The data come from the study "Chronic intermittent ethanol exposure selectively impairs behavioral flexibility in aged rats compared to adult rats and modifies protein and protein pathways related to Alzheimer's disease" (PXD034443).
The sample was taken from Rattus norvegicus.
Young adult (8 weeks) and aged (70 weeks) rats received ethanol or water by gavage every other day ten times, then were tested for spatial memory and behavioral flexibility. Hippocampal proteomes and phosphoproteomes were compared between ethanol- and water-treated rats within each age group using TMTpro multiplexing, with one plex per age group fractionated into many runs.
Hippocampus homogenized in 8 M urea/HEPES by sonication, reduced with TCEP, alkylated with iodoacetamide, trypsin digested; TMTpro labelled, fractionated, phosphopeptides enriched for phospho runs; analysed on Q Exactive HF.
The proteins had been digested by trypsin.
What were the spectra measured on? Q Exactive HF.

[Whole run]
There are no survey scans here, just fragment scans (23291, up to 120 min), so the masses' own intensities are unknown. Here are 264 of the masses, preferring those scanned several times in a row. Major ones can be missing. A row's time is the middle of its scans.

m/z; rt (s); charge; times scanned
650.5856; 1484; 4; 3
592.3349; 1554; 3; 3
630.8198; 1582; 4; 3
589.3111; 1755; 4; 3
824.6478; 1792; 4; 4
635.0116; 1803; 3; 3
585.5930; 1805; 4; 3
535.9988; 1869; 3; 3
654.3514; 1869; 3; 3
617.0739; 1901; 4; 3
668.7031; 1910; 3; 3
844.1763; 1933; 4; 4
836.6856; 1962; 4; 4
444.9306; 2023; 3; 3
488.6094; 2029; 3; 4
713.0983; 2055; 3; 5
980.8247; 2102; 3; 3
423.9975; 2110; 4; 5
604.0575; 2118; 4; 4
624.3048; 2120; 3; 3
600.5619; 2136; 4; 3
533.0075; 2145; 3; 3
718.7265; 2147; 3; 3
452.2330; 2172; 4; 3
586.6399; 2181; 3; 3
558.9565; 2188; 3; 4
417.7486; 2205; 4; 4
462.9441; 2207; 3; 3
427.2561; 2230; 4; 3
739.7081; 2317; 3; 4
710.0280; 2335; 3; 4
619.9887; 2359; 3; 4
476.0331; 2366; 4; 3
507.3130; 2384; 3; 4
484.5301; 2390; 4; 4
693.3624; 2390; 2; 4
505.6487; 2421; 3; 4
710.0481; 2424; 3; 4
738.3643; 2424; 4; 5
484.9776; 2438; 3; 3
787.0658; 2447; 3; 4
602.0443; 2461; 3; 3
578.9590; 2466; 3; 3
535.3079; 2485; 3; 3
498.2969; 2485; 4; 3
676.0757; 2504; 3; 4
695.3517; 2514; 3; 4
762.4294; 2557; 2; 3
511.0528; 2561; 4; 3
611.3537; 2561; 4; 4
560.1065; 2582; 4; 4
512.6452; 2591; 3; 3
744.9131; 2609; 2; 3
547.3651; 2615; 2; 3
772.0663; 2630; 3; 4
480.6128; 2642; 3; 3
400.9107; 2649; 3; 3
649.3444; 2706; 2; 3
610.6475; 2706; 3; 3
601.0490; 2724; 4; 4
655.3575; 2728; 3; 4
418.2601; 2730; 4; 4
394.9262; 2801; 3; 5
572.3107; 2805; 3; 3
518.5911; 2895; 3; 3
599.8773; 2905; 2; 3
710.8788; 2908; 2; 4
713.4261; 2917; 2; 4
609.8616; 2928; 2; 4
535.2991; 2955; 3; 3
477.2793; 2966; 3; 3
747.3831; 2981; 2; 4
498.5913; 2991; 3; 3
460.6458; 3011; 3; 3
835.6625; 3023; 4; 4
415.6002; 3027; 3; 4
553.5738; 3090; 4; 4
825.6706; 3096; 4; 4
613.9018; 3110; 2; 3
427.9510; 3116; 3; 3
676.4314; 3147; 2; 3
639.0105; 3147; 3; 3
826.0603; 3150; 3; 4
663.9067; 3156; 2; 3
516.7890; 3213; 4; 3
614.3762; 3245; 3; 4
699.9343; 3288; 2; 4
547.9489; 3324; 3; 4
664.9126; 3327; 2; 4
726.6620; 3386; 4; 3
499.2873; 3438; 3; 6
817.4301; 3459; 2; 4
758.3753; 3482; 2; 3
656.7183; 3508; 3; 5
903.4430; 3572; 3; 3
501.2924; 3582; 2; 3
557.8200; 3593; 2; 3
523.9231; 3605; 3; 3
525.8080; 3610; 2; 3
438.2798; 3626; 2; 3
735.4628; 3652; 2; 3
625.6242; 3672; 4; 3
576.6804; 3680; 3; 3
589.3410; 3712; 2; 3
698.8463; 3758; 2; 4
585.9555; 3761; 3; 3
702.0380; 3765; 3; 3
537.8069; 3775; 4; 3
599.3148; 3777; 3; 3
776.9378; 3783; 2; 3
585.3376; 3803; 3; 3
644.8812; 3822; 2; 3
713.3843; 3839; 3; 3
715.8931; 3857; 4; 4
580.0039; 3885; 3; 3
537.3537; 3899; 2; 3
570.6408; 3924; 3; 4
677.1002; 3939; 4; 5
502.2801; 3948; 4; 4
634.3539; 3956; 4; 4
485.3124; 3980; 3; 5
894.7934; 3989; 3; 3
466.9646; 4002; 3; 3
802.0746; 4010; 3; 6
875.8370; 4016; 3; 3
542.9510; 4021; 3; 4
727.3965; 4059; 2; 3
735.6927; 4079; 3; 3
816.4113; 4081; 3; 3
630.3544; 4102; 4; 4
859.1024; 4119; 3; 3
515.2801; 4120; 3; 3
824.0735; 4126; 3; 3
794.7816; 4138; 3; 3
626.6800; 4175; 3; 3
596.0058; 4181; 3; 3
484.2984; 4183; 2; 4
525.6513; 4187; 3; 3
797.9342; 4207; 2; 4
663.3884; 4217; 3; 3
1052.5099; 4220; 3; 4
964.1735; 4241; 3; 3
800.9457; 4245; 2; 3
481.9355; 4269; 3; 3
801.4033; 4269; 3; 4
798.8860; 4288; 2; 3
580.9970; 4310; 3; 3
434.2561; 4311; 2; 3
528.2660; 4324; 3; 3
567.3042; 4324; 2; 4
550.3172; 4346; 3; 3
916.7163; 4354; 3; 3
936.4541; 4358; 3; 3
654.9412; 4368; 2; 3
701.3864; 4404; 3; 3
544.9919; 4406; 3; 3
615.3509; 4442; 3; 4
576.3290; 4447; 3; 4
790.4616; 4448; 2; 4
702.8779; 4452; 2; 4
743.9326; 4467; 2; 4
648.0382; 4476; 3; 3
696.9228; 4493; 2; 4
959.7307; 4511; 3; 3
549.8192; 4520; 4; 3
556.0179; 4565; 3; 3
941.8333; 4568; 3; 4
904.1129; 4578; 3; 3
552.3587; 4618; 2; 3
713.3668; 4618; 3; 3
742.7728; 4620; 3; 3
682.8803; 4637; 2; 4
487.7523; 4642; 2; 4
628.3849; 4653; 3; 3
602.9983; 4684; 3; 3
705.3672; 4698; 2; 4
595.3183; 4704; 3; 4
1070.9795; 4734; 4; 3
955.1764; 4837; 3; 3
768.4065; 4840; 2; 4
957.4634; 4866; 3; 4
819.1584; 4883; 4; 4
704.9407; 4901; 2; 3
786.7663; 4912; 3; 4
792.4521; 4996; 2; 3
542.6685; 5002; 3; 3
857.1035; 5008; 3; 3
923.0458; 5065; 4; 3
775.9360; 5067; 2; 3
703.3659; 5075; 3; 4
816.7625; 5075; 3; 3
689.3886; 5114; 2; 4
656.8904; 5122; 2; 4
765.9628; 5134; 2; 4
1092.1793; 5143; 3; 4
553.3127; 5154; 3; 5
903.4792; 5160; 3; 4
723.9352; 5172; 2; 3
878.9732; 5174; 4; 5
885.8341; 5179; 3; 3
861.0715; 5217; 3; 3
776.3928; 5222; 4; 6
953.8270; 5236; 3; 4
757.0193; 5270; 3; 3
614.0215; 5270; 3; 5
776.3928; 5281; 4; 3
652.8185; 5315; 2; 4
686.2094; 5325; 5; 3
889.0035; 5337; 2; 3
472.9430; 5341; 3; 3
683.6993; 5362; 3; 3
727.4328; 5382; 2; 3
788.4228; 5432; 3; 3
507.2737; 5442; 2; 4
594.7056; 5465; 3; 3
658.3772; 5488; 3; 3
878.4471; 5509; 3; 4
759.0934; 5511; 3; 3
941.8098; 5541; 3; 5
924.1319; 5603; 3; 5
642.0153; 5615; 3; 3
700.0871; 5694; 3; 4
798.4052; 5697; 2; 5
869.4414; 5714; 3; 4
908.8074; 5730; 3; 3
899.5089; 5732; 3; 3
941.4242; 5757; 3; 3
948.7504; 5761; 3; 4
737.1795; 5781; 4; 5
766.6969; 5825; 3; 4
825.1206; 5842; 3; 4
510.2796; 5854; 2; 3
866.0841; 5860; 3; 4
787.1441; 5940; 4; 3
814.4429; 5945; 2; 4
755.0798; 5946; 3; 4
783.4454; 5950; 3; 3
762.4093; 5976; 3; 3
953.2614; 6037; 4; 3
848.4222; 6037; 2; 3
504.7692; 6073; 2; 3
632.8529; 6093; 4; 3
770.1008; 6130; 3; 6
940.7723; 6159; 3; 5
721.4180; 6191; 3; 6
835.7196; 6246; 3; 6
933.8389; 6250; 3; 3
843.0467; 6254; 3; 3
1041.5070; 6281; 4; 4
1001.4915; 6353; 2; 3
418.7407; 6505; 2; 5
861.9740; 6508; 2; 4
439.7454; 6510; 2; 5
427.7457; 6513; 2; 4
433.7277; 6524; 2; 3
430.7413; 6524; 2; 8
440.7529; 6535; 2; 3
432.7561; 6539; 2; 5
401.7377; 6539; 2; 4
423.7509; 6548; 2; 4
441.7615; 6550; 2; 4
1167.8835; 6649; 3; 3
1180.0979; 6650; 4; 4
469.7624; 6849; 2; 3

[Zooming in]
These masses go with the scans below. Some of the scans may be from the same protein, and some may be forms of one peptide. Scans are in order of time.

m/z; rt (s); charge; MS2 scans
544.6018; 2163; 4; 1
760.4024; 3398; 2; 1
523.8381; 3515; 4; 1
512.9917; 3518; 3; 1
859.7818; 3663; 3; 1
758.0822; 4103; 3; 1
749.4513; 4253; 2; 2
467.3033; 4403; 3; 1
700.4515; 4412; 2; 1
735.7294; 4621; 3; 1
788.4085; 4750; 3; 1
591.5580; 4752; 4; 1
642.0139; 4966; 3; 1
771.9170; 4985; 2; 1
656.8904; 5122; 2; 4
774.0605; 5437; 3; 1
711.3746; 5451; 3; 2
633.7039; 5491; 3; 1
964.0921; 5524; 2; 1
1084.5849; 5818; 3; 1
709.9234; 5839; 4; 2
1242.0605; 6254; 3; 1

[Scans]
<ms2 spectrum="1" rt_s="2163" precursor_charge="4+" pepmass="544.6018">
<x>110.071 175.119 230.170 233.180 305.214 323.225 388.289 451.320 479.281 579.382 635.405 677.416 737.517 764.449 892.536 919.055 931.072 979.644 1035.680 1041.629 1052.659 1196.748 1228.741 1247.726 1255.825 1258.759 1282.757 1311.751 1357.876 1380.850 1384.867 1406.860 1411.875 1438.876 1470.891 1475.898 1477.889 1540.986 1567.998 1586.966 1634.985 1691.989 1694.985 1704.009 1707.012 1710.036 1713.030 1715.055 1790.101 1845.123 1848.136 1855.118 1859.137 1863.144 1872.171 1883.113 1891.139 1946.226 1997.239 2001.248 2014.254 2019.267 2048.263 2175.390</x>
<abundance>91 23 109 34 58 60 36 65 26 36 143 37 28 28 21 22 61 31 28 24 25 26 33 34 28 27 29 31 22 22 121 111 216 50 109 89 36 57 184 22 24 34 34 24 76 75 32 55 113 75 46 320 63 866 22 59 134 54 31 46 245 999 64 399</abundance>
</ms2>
Putative peptide: [TMTpro]-K[TMTpro]LEK[TMTpro]EPSK[TMTpro] [90%]
Peak assignments: 305.214: whole tag | 451.320: y1 | 635.405: y3 | 737.517: b1 | 764.449: y4 | 979.644: b3 | 1196.748: y5 | 1438.876: y7 | 1540.986: b5 | 2175.390: prec

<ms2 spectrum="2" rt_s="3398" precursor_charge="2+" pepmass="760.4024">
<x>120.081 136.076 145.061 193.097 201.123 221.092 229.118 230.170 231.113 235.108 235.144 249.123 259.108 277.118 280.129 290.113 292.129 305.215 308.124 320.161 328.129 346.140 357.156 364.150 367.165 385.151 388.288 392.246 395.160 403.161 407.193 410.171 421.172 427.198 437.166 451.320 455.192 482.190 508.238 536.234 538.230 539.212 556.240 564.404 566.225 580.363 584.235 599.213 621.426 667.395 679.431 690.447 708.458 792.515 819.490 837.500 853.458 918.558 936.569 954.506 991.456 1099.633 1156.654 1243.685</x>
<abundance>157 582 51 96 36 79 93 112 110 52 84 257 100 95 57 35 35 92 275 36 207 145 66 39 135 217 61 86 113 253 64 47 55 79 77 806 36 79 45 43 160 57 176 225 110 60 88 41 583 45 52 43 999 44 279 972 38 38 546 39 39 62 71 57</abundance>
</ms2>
Putative peptide: EFSGYVESGLK[TMTpro] [99%]
Peak assignments: 120.081: immonium F | 136.076: immonium Y | 145.061: internal SG | 193.097: internal GY-CO | 201.123: internal VE-CO | 221.092: internal GY | 229.118: internal VE | 235.108: internal FS | 249.123: a2 | 259.108: b2-H2O | 277.118: b2 | 290.113: internal SGY-H2O | 292.129: internal FSG | 305.215: whole tag | 308.124: internal SGY | 320.161: internal GYV | 346.140: b3-H2O | 364.150: b3 | 403.161: b4-H2O | 407.193: internal SGYV | 421.172: b4 | 451.320: y1 | 455.192: internal FSGY | 556.240: a5 | 564.404: y2 | 566.225: b5-H2O | 584.235: b5 | 621.426: y3 | 690.447: y4-H2O | 708.458: y4 | 819.490: y5-H2O | 837.500: y5 | 918.558: y6-H2O | 936.569: y6 | 1099.633: y7 | 1156.654: y8 | 1243.685: y9

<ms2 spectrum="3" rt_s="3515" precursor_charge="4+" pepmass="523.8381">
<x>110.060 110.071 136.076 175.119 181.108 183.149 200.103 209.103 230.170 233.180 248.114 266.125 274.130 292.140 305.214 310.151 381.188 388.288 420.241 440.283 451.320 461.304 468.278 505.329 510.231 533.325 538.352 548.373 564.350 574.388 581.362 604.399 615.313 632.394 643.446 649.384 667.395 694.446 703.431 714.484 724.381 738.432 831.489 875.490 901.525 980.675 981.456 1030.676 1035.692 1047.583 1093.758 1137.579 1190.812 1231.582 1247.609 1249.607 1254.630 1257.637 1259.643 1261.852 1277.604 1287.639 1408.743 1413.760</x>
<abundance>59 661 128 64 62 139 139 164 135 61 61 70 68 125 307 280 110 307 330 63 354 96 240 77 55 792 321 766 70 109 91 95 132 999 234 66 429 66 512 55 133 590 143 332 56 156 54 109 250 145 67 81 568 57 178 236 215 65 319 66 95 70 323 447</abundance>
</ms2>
Putative peptide: [TMTpro]-DLVAQAPLK[TMTpro]PK[TMTpro] [99%]
Peak assignments: 305.214: whole tag | 420.241: b1 | 451.320: y1 | 505.329: a2 | 533.325: b2 | 548.373: y2 | 604.399: a3 | 632.394: b3 | 643.446: internal PLK[TMTpro] | 703.431: b4 | 714.484: internal APLK[TMTpro] | 831.489: b5 | 980.675: y3 | 1093.758: y4 | 1190.812: y5 | 1261.852: y6

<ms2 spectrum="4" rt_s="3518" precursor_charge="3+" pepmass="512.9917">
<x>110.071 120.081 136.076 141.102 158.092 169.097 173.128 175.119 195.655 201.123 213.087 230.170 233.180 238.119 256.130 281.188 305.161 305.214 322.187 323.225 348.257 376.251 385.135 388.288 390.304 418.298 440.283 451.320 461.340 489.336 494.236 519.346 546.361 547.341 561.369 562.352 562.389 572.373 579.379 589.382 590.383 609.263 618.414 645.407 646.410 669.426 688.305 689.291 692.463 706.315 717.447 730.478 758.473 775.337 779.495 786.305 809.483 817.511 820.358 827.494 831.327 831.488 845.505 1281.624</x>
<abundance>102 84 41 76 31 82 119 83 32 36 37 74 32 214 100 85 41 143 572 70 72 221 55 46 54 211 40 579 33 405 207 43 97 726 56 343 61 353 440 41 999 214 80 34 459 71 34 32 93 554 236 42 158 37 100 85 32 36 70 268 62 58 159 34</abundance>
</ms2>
Putative peptide: [TMTpro]-ALTPASLQK[TMTpro] [99%]
Peak assignments: 141.102: internal PA-CO | 169.097: internal PA | 173.128: internal SL-CO | 201.123: internal SL | 238.119: internal PAS-H2O | 256.130: internal PAS | 305.214: whole tag | 348.257: a1 | 376.251: b1 | 451.320: y1 | 461.340: a2 | 489.336: b2 | 561.369: y2-H2O | 562.352: y2-NH3 | 562.389: a3 | 572.373: b3-H2O | 579.379: y2 | 590.383: b3 | 669.426: b4-H2O | 692.463: y3 | 730.478: a5 | 758.473: b5 | 779.495: y4 | 817.511: a6 | 827.494: b6-H2O | 845.505: b6

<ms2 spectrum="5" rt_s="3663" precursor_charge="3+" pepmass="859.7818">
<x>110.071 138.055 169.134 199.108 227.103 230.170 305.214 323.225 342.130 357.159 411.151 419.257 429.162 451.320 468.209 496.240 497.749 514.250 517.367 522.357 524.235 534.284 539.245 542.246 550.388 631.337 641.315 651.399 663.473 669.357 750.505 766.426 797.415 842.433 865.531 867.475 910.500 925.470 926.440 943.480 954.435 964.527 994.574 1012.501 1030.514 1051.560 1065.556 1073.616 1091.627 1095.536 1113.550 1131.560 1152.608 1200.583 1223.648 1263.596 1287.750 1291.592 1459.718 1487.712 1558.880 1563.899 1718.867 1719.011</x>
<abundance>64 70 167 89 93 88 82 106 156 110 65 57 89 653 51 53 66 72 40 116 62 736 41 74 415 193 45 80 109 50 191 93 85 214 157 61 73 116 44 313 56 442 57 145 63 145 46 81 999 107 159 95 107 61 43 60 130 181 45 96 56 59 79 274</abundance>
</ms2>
Putative peptide: QVQEAIAGISSAAQATSPTDEAK[TMTpro] [99%]
Peak assignments: 305.214: whole tag | 451.320: y1 | 468.209: b4-NH3 | 522.357: y2 | 539.245: b5-NH3 | 651.399: y3 | 669.357: b6 | 766.426: y4 | 797.415: b8 | 867.475: y5 | 910.500: b9 | 964.527: y6 | 1051.560: y7 | 1152.608: y8 | 1223.648: y9

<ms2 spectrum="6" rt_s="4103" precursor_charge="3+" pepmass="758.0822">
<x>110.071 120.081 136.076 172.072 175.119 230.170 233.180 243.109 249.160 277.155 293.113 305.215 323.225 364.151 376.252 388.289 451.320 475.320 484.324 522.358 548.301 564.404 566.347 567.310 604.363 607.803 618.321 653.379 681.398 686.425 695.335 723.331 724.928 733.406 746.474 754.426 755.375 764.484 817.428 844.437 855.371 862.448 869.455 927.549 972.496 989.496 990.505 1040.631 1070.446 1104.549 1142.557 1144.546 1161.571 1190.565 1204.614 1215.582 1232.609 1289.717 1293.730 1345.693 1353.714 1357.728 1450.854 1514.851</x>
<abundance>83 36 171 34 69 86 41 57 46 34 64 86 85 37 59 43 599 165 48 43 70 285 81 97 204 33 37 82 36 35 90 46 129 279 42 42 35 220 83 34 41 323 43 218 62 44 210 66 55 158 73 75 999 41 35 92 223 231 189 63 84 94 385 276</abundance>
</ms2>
Putative peptide: [TMTpro]-AVEEEQNGALYEAIK[TMTpro] [99%]
Peak assignments: 136.076: immonium Y | 172.072: internal NG | 243.109: internal QN | 249.160: internal LY-CO | 277.155: internal LY | 293.113: internal YE | 305.215: whole tag | 364.151: internal YEA | 376.252: b1 | 451.320: y1 | 475.320: b2 | 564.404: y2 | 604.363: b3 | 733.406: b4 | 746.474: y4-H2O | 764.484: y4 | 844.437: b5-H2O | 862.448: b5 | 927.549: y5 | 972.496: b6-H2O | 990.505: b6 | 1040.631: y6 | 1104.549: b7 | 1144.546: b8-NH3 | 1161.571: b8 | 1204.614: a9 | 1215.582: b9-NH3 | 1232.609: b9 | 1345.693: b10

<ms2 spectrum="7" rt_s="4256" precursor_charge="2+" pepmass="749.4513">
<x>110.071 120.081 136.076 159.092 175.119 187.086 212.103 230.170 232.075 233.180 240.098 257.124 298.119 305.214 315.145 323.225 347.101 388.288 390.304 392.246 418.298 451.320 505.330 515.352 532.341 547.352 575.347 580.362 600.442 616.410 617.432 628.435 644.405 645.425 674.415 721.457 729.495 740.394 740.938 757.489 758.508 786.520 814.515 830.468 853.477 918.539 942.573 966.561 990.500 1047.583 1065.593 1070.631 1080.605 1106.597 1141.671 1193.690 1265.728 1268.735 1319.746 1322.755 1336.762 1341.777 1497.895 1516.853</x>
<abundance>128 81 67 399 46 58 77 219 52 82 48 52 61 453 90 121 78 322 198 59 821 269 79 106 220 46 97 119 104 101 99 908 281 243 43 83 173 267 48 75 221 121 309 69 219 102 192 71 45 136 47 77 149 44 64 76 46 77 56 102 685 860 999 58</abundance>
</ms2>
Putative peptide: [TMTpro]-LNILC[Carbamidomethyl]EK[TMTpro] [99%]
Peak assignments: 305.214: whole tag | 390.304: a1 | 418.298: b1 | 451.320: y1 | 532.341: b2 | 580.362: y2 | 617.432: a3 | 645.425: b3 | 740.394: y3 | 740.938: prec-NH3^2 | 758.508: b4 | 853.477: y4 | 918.539: b5 | 966.561: y5 | 1047.583: b6 | 1080.605: y6 | 1497.895: prec

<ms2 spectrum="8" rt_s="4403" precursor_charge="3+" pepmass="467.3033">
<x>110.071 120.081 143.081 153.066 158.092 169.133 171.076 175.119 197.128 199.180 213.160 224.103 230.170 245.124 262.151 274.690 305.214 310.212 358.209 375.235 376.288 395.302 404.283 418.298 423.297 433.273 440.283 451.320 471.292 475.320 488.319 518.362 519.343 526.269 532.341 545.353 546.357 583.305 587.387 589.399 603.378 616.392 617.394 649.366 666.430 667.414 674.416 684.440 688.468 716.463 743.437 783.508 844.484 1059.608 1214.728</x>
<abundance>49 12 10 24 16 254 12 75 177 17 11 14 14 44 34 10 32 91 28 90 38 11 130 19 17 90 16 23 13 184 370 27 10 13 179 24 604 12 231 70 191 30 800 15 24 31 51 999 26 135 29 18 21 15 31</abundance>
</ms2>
Putative peptide: [TMTpro]-VAAAVPVIISR [99%]
Peak assignments: 143.081: internal AA | 158.092: y1-NH3 | 169.133: internal VP-CO | 175.119: y1 | 197.128: internal VP | 213.160: internal VI | 245.124: y2-NH3 | 262.151: y2 | 305.214: whole tag | 310.212: internal PVI | 358.209: y3-NH3 | 375.235: y3 | 376.288: a1 | 404.283: b1 | 423.297: internal PVII | 471.292: y4-NH3 | 475.320: b2 | 488.319: y4 | 518.362: a3 | 546.357: b3 | 587.387: y5 | 589.399: a4 | 617.394: b4 | 666.430: y6-H2O | 667.414: y6-NH3 | 684.440: y6 | 688.468: a5 | 716.463: b5 | 783.508: y7

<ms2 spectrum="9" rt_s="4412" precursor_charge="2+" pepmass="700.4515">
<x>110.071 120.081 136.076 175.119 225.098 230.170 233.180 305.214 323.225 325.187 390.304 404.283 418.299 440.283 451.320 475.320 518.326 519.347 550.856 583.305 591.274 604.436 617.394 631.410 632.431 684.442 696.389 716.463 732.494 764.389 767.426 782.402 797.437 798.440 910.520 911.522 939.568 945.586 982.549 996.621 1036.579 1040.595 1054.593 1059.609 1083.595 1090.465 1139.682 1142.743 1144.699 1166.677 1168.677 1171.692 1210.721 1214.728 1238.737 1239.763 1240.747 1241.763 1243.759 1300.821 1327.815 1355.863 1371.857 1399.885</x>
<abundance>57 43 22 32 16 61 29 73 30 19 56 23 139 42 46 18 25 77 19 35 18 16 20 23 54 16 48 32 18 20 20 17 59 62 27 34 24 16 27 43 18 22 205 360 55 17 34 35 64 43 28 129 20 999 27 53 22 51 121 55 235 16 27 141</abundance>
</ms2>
The same neutral mass as scan 8, in a different charge state and at about the same time. Recurring here: scan 8's b1, b2, b4, b5, y1 and y6.
Putative peptide: [TMTpro]-VAAAVPVIISR [90%]
Peak assignments: 175.119: y1 | 305.214: whole tag | 404.283: b1 | 475.320: b2 | 617.394: b4 | 684.442: y6 | 716.463: b5 | 996.621: y10

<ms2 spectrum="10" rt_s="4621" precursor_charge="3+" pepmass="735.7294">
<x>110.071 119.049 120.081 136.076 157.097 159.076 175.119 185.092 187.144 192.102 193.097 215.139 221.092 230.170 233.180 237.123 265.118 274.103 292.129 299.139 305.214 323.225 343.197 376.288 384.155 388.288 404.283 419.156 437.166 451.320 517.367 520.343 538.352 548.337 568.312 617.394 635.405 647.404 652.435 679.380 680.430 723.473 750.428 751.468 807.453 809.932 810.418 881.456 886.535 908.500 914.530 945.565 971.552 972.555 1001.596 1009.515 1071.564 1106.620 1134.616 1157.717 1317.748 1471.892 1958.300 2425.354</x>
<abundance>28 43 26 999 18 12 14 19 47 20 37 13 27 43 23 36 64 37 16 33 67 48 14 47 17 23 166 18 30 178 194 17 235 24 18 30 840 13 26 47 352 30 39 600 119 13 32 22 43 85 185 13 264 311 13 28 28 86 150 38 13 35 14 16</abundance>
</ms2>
Putative peptide: [TMTpro]-VLYAYGYYTGDPSK[TMTpro] [99%]
Peak assignments: 136.076: immonium Y | 157.097: internal PS-CO | 159.076: internal TG | 185.092: internal PS | 193.097: internal YG-CO | 221.092: internal YG | 237.123: internal YT-CO | 265.118: internal YT | 274.103: internal TGD | 292.129: internal AYG | 305.214: whole tag | 376.288: a1 | 384.155: internal YGY | 404.283: b1 | 437.166: internal YTGD | 451.320: y1 | 517.367: b2 | 520.343: y2-H2O | 538.352: y2 | 617.394: y3-H2O | 635.405: y3 | 652.435: a3 | 680.430: b3 | 723.473: a4 | 750.428: y4 | 751.468: b4 | 807.453: y5 | 886.535: a5 | 908.500: y6 | 914.530: b5 | 971.552: b6 | 972.555: b6 isotope | 1071.564: y7 | 1106.620: a7 | 1134.616: b7

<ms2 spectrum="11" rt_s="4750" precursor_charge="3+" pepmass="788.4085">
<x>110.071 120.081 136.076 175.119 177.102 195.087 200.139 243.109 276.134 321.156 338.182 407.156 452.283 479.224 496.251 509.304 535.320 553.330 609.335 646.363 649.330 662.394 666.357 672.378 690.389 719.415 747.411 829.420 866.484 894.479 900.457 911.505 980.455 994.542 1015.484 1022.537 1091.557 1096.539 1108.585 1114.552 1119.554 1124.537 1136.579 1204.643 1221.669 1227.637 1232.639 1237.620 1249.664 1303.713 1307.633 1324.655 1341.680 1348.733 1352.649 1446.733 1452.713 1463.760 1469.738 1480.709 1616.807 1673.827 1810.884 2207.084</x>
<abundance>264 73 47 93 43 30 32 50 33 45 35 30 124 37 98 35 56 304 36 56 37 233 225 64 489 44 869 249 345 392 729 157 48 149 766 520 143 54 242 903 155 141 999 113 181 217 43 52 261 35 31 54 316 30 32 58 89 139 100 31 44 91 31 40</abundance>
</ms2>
Putative peptide: [TMTpro]-FTHGFQNIVDAYGIGTYR [99%]
Peak assignments: 110.071: immonium H | 120.081: immonium F | 136.076: immonium Y | 175.119: y1 | 195.087: internal HG | 243.109: internal QN | 276.134: internal FQ | 321.156: y2-NH3 | 338.182: y2 | 407.156: internal DAYG | 452.283: b1 | 479.224: y4-NH3 | 496.251: y4 | 535.320: b2-H2O | 553.330: b2 | 609.335: y5 | 649.330: y6-NH3 | 662.394: a3 | 666.357: y6 | 672.378: b3-H2O | 690.389: b3 | 719.415: a4 | 747.411: b4 | 829.420: y7 | 866.484: a5 | 894.479: b5 | 900.457: y8 | 994.542: a6 | 1015.484: y9 | 1022.537: b6 | 1096.539: y10-H2O | 1108.585: a7 | 1114.552: y10 | 1119.554: b7-NH3 | 1136.579: b7 | 1221.669: a8 | 1227.637: y11 | 1232.639: b8-NH3 | 1249.664: b8 | 1324.655: y12-NH3 | 1341.680: y12 | 1348.733: b9 | 1446.733: b10-NH3 | 1452.713: y13-NH3 | 1463.760: b10 | 1469.738: y13 | 1616.807: y14 | 1673.827: y15 | 1810.884: y16

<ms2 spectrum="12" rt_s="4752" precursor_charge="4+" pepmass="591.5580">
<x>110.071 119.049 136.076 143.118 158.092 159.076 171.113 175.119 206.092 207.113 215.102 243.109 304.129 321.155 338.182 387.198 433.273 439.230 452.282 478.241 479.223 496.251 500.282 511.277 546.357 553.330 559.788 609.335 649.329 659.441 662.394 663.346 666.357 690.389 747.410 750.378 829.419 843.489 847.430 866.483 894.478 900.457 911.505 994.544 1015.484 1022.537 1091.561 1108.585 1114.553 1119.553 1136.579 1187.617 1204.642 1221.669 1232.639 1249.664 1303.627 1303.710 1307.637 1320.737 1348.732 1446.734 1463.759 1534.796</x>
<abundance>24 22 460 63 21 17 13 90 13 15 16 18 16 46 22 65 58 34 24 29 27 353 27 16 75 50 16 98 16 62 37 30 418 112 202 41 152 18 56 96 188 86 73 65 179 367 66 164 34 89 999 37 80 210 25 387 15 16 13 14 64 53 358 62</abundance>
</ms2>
The same neutral mass as scan 11, at another charge and at about the same time. Recurring here: scan 11's y2, y4, y5, y6, y7, y8, y9 and y10.
Putative peptide: [TMTpro]-FTHGFQNIVDAYGIGTYR [99%]
Peak assignments: 110.071: immonium H | 136.076: immonium Y | 143.118: internal GI-CO | 158.092: y1-NH3 | 159.076: internal GT | 171.113: internal GI | 175.119: y1 | 215.102: internal VD | 243.109: internal QN | 321.155: y2-NH3 | 338.182: y2 | 439.230: y3 | 452.282: b1 | 478.241: y4-H2O | 479.223: y4-NH3 | 496.251: y4 | 553.330: b2 | 559.788: b7-H2O^2 | 609.335: y5 | 649.329: y6-NH3 | 662.394: a3 | 666.357: y6 | 690.389: b3 | 747.410: b4 | 829.419: y7 | 866.483: a5 | 894.478: b5 | 900.457: y8 | 994.544: a6 | 1015.484: y9 | 1022.537: b6 | 1108.585: a7 | 1114.553: y10 | 1119.553: b7-NH3 | 1136.579: b7 | 1221.669: a8 | 1232.639: b8-NH3 | 1249.664: b8 | 1320.737: a9 | 1348.732: b9 | 1446.734: b10-NH3 | 1463.759: b10 | 1534.796: b11

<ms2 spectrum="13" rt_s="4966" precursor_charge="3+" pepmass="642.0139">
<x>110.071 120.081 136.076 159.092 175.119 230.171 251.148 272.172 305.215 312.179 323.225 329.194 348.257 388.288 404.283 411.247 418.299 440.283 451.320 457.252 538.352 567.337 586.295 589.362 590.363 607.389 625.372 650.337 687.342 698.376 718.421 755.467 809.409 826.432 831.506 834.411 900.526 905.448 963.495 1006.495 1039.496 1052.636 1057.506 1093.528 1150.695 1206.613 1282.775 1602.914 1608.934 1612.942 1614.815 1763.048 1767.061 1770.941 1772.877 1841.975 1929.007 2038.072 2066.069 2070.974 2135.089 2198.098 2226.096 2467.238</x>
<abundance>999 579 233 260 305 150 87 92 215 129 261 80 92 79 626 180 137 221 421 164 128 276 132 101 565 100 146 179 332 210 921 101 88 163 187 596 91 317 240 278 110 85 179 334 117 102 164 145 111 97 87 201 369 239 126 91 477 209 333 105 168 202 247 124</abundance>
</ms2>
Putative peptide: [TMTpro]-VWQLSTAFTEQGPR [99%]
Peak assignments: 120.081: immonium F | 159.092: immonium W | 175.119: y1 | 272.172: y2 | 305.215: whole tag | 329.194: y3 | 404.283: b1 | 457.252: y4 | 586.295: y5 | 590.363: b2 | 687.342: y6 | 718.421: b3 | 831.506: b4 | 834.411: y7 | 900.526: b5-H2O | 905.448: y8 | 1006.495: y9 | 1093.528: y10 | 1206.613: y11

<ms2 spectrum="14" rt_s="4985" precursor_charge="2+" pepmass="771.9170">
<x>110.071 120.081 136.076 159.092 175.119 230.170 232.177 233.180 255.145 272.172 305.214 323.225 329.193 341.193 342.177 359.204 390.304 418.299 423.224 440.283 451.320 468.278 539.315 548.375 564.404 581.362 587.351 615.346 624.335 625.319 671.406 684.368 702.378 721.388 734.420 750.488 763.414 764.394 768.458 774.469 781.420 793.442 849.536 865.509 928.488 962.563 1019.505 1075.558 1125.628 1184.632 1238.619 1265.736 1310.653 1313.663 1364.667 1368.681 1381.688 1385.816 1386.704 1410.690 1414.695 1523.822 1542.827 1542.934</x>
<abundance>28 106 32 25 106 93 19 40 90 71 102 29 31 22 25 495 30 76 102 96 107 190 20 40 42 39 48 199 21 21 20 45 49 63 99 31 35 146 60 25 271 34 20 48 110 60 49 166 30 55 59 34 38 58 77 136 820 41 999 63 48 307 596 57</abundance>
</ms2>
Putative peptide: [TMTpro]-YFFPPLDSPR [99%]
Peak assignments: 120.081: immonium F | 136.076: immonium Y | 175.119: y1 | 255.145: y2-NH3 | 272.172: y2 | 305.214: whole tag | 341.193: y3-H2O | 342.177: y3-NH3 | 359.204: y3 | 423.224: internal PPLD | 440.283: a1 | 468.278: b1 | 587.351: a2 | 615.346: b2 | 684.368: y6 | 734.420: a3 | 764.394: y7-NH3 | 781.420: y7 | 928.488: y8 | 1075.558: y9 | 1184.632: b7 | 1542.827: prec
Looks chimeric with: [TMTpro]-IYPDWLK[TMTpro], charge 2, m/z 771.96; its peaks: 451.320: y1 | 564.404: y2 | 581.362: b2 | 750.488: y3 | 793.442: b4 | 865.509: y4 | 962.563: y5 | 1125.628: y6

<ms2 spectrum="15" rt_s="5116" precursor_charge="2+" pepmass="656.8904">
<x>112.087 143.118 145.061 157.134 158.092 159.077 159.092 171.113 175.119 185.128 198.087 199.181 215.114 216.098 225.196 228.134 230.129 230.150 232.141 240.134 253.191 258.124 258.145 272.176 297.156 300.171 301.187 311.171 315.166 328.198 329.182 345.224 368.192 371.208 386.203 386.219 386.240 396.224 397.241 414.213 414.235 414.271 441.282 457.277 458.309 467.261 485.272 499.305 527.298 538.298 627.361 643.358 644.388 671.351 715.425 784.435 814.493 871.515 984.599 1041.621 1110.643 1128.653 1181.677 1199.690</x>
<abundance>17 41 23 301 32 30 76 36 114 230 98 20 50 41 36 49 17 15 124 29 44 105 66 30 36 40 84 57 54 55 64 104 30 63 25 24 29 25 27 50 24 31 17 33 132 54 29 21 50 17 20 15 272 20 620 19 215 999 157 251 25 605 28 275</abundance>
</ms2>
Putative peptide: IASGLGVAWIIGR [99%]
Peak assignments: 112.087: immonium R-NH3 | 143.118: internal GL-CO | 145.061: internal SG | 157.134: a2 | 158.092: y1-NH3 | 159.077: internal AS | 159.092: immonium W | 171.113: internal GL | 175.119: y1 | 185.128: b2 | 198.087: internal ASG-H2O | 215.114: y2-NH3 | 216.098: internal ASG | 228.134: internal GLG | 230.129: internal AW-CO | 232.141: y2 | 240.134: internal SGL-H2O | 258.124: internal AW | 258.145: internal SGL | 272.176: internal WI-CO | 300.171: internal WI | 301.187: a4 | 311.171: b4-H2O | 315.166: internal SGLG | 328.198: y3-NH3 | 329.182: b4 | 345.224: y3 | 371.208: internal AWI | 414.213: internal GVAW | 441.282: y4-NH3 | 458.309: y4 | 627.361: y5-NH3 | 644.388: y5 | 715.425: y6 | 814.493: y7 | 871.515: y8 | 984.599: y9 | 1041.621: y10 | 1110.643: y11-H2O | 1128.653: y11 | 1181.677: y12-H2O | 1199.690: y12

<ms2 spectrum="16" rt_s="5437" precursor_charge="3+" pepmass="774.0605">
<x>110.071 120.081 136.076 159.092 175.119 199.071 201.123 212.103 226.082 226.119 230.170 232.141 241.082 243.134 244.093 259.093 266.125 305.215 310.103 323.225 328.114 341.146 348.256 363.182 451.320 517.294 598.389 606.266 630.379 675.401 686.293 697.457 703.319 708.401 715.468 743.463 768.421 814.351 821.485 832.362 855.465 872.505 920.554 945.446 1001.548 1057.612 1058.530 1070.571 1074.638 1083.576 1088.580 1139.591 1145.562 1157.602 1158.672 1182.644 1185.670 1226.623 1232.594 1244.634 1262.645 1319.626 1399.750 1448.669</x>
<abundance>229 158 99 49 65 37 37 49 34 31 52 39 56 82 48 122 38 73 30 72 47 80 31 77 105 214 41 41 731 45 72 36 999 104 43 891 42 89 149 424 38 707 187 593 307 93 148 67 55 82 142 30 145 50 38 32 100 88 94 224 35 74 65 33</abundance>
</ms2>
Putative peptide: [TMTpro]-PDLLEESSSLLEPNEMGR [99%]
Peak assignments: 175.119: y1 | 201.123: internal SL | 212.103: internal PN | 226.082: internal NE-H2O | 232.141: y2 | 241.082: internal EE-H2O | 243.134: internal LE | 244.093: internal NE | 259.093: internal EE | 305.215: whole tag | 341.146: internal EPN | 363.182: y3 | 517.294: b2 | 606.266: y5 | 630.379: b3 | 686.293: y6-NH3 | 703.319: y6 | 715.468: a4 | 743.463: b4 | 814.351: y7-H2O | 832.362: y7 | 872.505: b5 | 945.446: y8 | 1001.548: b6 | 1058.530: y9 | 1070.571: b7-H2O | 1088.580: b7 | 1145.562: y10 | 1157.602: b8-H2O | 1232.594: y11 | 1244.634: b9-H2O | 1262.645: b9 | 1319.626: y12 | 1448.669: y13

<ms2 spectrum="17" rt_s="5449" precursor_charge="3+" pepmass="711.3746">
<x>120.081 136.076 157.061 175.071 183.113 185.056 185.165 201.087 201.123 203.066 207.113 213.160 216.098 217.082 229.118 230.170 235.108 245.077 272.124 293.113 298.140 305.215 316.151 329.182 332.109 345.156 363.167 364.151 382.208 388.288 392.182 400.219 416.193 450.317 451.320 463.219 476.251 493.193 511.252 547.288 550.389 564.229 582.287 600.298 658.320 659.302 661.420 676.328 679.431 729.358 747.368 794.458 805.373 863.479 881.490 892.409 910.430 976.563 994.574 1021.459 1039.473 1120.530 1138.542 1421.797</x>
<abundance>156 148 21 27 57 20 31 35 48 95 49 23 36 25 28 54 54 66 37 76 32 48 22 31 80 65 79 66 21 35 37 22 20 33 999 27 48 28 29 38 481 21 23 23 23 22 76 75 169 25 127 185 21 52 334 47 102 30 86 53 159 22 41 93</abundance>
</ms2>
Putative peptide: FSQLAEAYEVLSDEVK[TMTpro] [99%]
Peak assignments: 120.081: immonium F | 136.076: immonium Y | 175.071: internal SD-CO | 183.113: internal LS-H2O | 185.056: internal SD-H2O | 185.165: internal VL-CO | 201.087: internal AE | 201.123: internal LS | 203.066: internal SD | 207.113: a2 | 213.160: internal VL | 216.098: internal SQ | 217.082: internal DE-CO | 229.118: internal EV | 235.108: b2 | 245.077: internal DE | 272.124: internal AEA | 293.113: internal YE | 298.140: internal LSD-H2O | 305.215: whole tag | 316.151: internal LSD | 329.182: internal SQL | 332.109: internal SDE | 345.156: b3-H2O | 363.167: b3 | 364.151: internal EAY | 392.182: internal YEV | 400.219: internal SQLA | 451.320: y1 | 463.219: internal AYEV | 476.251: b4 | 493.193: internal EAYE | 547.288: b5 | 550.389: y2 | 658.320: b6-H2O | 659.302: b6-NH3 | 661.420: y3-H2O | 676.328: b6 | 679.431: y3 | 729.358: b7-H2O | 747.368: b7 | 794.458: y4 | 863.479: y5-H2O | 881.490: y5 | 910.430: b8 | 976.563: y6-H2O | 994.574: y6 | 1021.459: b9-H2O | 1039.473: b9 | 1120.530: b10-H2O | 1138.542: b10

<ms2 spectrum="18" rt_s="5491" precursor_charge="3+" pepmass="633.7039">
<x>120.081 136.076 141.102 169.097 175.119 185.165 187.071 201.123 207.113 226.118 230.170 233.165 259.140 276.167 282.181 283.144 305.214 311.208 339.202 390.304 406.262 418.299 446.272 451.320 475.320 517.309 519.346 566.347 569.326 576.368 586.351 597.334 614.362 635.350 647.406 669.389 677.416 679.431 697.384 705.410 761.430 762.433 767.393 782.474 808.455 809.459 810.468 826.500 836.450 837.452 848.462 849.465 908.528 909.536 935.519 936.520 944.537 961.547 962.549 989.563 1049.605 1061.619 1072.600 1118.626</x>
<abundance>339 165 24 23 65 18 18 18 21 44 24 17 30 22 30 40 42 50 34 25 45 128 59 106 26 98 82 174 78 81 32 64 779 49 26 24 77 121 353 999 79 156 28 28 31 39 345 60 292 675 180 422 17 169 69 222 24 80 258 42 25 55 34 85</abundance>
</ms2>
Putative peptide: no confident match
Several fragments fit a peptide of similar m/z: [TMTpro]-ITGEMVLSFPAGITR, charge 3, m/z 632.69; its peaks: 175.119: y1 | 276.167: y2 | 446.272: y4 | 517.309: y5 | 519.346: b2 | 576.368: b3 | 614.362: y6 | 705.410: b4 | 761.430: y7 | 836.450: b5 | 848.462: y8 | 935.519: b6 | 961.547: y9

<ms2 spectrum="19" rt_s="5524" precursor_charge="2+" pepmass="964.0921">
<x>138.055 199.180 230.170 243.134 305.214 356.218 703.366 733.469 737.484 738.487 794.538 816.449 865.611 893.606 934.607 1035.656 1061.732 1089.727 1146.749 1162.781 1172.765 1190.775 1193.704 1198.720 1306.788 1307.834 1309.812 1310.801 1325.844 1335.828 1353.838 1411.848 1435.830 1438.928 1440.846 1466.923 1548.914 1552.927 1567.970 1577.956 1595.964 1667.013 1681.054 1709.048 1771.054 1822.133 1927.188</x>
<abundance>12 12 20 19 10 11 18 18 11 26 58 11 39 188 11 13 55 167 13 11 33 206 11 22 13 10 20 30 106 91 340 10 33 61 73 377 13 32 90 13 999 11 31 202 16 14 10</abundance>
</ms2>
Putative peptide: [TMTpro]-GK[TMTpro]VPVTYLELLS [99%]
Peak assignments: 243.134: internal LE | 305.214: whole tag | 356.218: internal LEL | 703.366: internal PVTYLE | 794.538: b2 | 865.611: a3 | 893.606: b3 | 1061.732: a5 | 1089.727: b5 | 1162.781: a6 | 1172.765: b6-H2O | 1190.775: b6 | 1325.844: a7 | 1335.828: b7-H2O | 1353.838: b7 | 1438.928: a8 | 1466.923: b8 | 1548.914: y11-NH3 | 1567.970: a9 | 1577.956: b9-H2O | 1595.964: b9 | 1681.054: a10 | 1709.048: b10 | 1822.133: b11

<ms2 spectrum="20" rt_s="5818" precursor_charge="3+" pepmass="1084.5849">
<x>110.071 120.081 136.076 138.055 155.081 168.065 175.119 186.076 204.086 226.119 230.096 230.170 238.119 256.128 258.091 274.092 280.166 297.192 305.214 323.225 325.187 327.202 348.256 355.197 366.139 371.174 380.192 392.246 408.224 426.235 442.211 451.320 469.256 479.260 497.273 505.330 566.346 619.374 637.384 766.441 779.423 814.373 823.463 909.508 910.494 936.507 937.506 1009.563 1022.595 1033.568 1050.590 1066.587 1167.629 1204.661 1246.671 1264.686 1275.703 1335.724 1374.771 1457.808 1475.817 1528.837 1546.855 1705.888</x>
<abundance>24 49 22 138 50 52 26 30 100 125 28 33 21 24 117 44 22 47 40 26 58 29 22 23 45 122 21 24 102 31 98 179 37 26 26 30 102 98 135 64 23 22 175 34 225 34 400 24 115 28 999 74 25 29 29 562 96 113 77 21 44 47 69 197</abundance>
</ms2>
Putative peptide: [TMTpro]-SLNFGNLPGAVTAPC[Carbamidomethyl]LAPTGVSWADK[TMTpro] [99%]
Peak assignments: 120.081: immonium F | 155.081: internal PG | 226.119: internal PGA | 230.096: internal PC[Carbamidomethyl]-CO | 238.119: internal PTG-H2O | 256.128: internal PTG | 258.091: internal PC[Carbamidomethyl] | 305.214: whole tag | 325.187: internal NLP | 355.197: internal PTGV | 371.174: internal PC[Carbamidomethyl]L | 392.246: b1 | 426.235: internal PGAVT | 442.211: internal APC[Carbamidomethyl]L | 451.320: y1 | 497.273: internal PGAVTA | 505.330: b2 | 566.346: y2 | 619.374: b3 | 637.384: y3 | 766.441: b4 | 823.463: b5 | 909.508: a6 | 910.494: y5 | 937.506: b6 | 1009.563: y6 | 1022.595: a7 | 1033.568: b7-NH3 | 1050.590: b7 | 1066.587: y7 | 1167.629: y8 | 1204.661: b9 | 1246.671: y9-H2O | 1264.686: y9 | 1275.703: b10 | 1335.724: y10 | 1374.771: b11 | 1457.808: b12-H2O | 1475.817: b12 | 1528.837: b13-H2O | 1546.855: b13 | 1705.888: y13

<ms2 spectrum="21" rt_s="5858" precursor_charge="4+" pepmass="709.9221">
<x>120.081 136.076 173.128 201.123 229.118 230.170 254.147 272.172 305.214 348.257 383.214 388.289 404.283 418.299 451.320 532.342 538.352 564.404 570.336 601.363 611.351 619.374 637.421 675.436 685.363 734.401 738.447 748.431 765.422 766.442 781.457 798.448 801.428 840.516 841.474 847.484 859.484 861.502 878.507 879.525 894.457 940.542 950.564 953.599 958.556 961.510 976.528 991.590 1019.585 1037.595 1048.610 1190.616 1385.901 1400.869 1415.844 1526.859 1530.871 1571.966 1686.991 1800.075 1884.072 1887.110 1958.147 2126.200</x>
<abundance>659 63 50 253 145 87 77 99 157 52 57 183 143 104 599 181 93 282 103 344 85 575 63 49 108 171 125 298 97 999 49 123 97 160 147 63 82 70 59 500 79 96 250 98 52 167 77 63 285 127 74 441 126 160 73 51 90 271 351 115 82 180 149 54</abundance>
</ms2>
Putative peptide: [TMTpro]-VQSFLASLDGEK[TMTpro]LEFLK[TMTpro] [99%]
Peak assignments: 120.081: immonium F | 173.128: internal SL-CO | 201.123: internal SL | 229.118: internal LD | 305.214: whole tag | 404.283: b1 | 451.320: y1 | 532.342: b2 | 564.404: y2 | 601.363: b3-H2O | 619.374: b3 | 675.436: internal EK[TMTpro]L | 734.401: internal DGEK[TMTpro] | 738.447: a4 | 748.431: b4-H2O | 766.442: b4 | 840.516: y4 | 879.525: b5 | 950.564: b6 | 953.599: y5 | 1019.585: b7-H2O | 1037.595: b7 | 1385.901: y6 | 1571.966: y8 | 1686.991: y9 | 1800.075: y10 | 1884.072: b12 | 1887.110: y11 | 1958.147: y12 | 2126.200: b14

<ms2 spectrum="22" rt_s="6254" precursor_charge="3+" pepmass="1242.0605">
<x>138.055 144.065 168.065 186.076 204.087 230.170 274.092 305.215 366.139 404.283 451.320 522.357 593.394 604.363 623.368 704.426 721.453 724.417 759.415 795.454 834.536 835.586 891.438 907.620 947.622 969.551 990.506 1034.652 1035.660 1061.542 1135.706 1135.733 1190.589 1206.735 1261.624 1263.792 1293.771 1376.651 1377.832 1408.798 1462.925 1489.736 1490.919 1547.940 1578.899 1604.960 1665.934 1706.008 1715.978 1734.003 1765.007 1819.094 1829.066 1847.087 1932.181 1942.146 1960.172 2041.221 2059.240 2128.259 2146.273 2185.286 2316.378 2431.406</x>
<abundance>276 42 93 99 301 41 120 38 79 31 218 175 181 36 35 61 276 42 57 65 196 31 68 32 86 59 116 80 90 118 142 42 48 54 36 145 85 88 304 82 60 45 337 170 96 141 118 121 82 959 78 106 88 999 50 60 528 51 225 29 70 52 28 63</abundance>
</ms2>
Putative peptide: [TMTpro]-VK[TMTpro]AEVQNLGGELIVSGLDSATSLIQAAK[TMTpro] [99%]
Peak assignments: 305.215: whole tag | 404.283: b1 | 451.320: y1 | 522.357: y2 | 593.394: y3 | 704.426: y4-NH3 | 721.453: y4 | 834.536: y5 | 907.620: b3 | 947.622: y6 | 1034.652: y7 | 1035.660: y7 isotope | 1135.706: y8 | 1135.733: b5 | 1206.735: y9 | 1263.792: b6 | 1293.771: y10 | 1377.832: b7 | 1408.798: y11 | 1462.925: a8 | 1490.919: b8 | 1547.940: b9 | 1578.899: y13 | 1604.960: b10 | 1665.934: y14 | 1706.008: a11 | 1715.978: b11-H2O | 1734.003: b11 | 1765.007: y15 | 1819.094: a12 | 1829.066: b12-H2O | 1847.087: b12 | 1932.181: a13 | 1942.146: b13-H2O | 1960.172: b13 | 2041.221: b14-H2O | 2059.240: b14 | 2128.259: b15-H2O | 2146.273: b15 | 2185.286: b16-H2O | 2316.378: b17 | 2431.406: b18

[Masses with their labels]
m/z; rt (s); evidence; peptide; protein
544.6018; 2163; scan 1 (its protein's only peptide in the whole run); [TMTpro]-K[TMTpro]LEK[TMTpro]EPSK[TMTpro]; Ankrd49 (rests on one peptide)
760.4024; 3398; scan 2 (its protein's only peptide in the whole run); EFSGYVESGLK[TMTpro]; Anxa7 (rests on one peptide)
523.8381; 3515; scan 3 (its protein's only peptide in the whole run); [TMTpro]-DLVAQAPLK[TMTpro]PK[TMTpro]; Mta2 (rests on one peptide)
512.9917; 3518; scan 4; [TMTpro]-ALTPASLQK[TMTpro]; Anapc5
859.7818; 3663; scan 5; QVQEAIAGISSAAQATSPTDEAK[TMTpro]; Ctnna2
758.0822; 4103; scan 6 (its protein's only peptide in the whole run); [TMTpro]-AVEEEQNGALYEAIK[TMTpro]; Fbxo9 (rests on one peptide)
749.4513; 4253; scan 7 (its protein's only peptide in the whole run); [TMTpro]-LNILC[Carbamidomethyl]EK[TMTpro]; Lipt1 (rests on one peptide)
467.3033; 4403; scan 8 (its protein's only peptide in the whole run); [TMTpro]-VAAAVPVIISR; Drap1 (rests on one peptide)
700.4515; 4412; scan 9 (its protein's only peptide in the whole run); [TMTpro]-VAAAVPVIISR; Drap1 (rests on one peptide)
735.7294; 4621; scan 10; [TMTpro]-VLYAYGYYTGDPSK[TMTpro]; Mgst3
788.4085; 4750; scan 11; [TMTpro]-FTHGFQNIVDAYGIGTYR; Atp6v0a1
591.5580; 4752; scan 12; [TMTpro]-FTHGFQNIVDAYGIGTYR; Atp6v0a1
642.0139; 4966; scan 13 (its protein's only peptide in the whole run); [TMTpro]-VWQLSTAFTEQGPR; Dync2i2 (rests on one peptide)
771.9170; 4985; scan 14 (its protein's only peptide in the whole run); [TMTpro]-YFFPPLDSPR; Seh1l (rests on one peptide)
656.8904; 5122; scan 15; IASGLGVAWIIGR; Mgst3
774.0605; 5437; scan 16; [TMTpro]-PDLLEESSSLLEPNEMGR; Atp6v0a1
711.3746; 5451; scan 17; FSQLAEAYEVLSDEVK[TMTpro]; Dnaja3
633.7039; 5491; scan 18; unlabelled; -
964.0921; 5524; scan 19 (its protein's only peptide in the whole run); [TMTpro]-GK[TMTpro]VPVTYLELLS; Sh3glb2 (rests on one peptide)
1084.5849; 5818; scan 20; [TMTpro]-SLNFGNLPGAVTAPC[Carbamidomethyl]LAPTGVSWADK[TMTpro]; Scaper
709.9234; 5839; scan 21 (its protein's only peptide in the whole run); [TMTpro]-VQSFLASLDGEK[TMTpro]LEFLK[TMTpro]; Fam114a1 (rests on one peptide)
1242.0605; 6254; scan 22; [TMTpro]-VK[TMTpro]AEVQNLGGELIVSGLDSATSLIQAAK[TMTpro]; Ctnna2

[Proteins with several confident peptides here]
- Scans 5 and 22: 2 peptides of Catenin alpha-2 (Ctnna2, A0ABK0LEF9). These scans cover residues 259-281 and 808-835 of its 918 residues.
- Scans 10 and 15: 2 peptides of Microsomal glutathione S-transferase 3 (Mgst3, D4ADS4). These scans cover residues 154-180 of its 221 residues.
- Scans 11, 12 and 16: 2 peptides of V-type proton ATPase 116 kDa subunit a 1 (Atp6v0a1, P25286). These scans cover residues 145-162 and 370-387 of its 838 residues.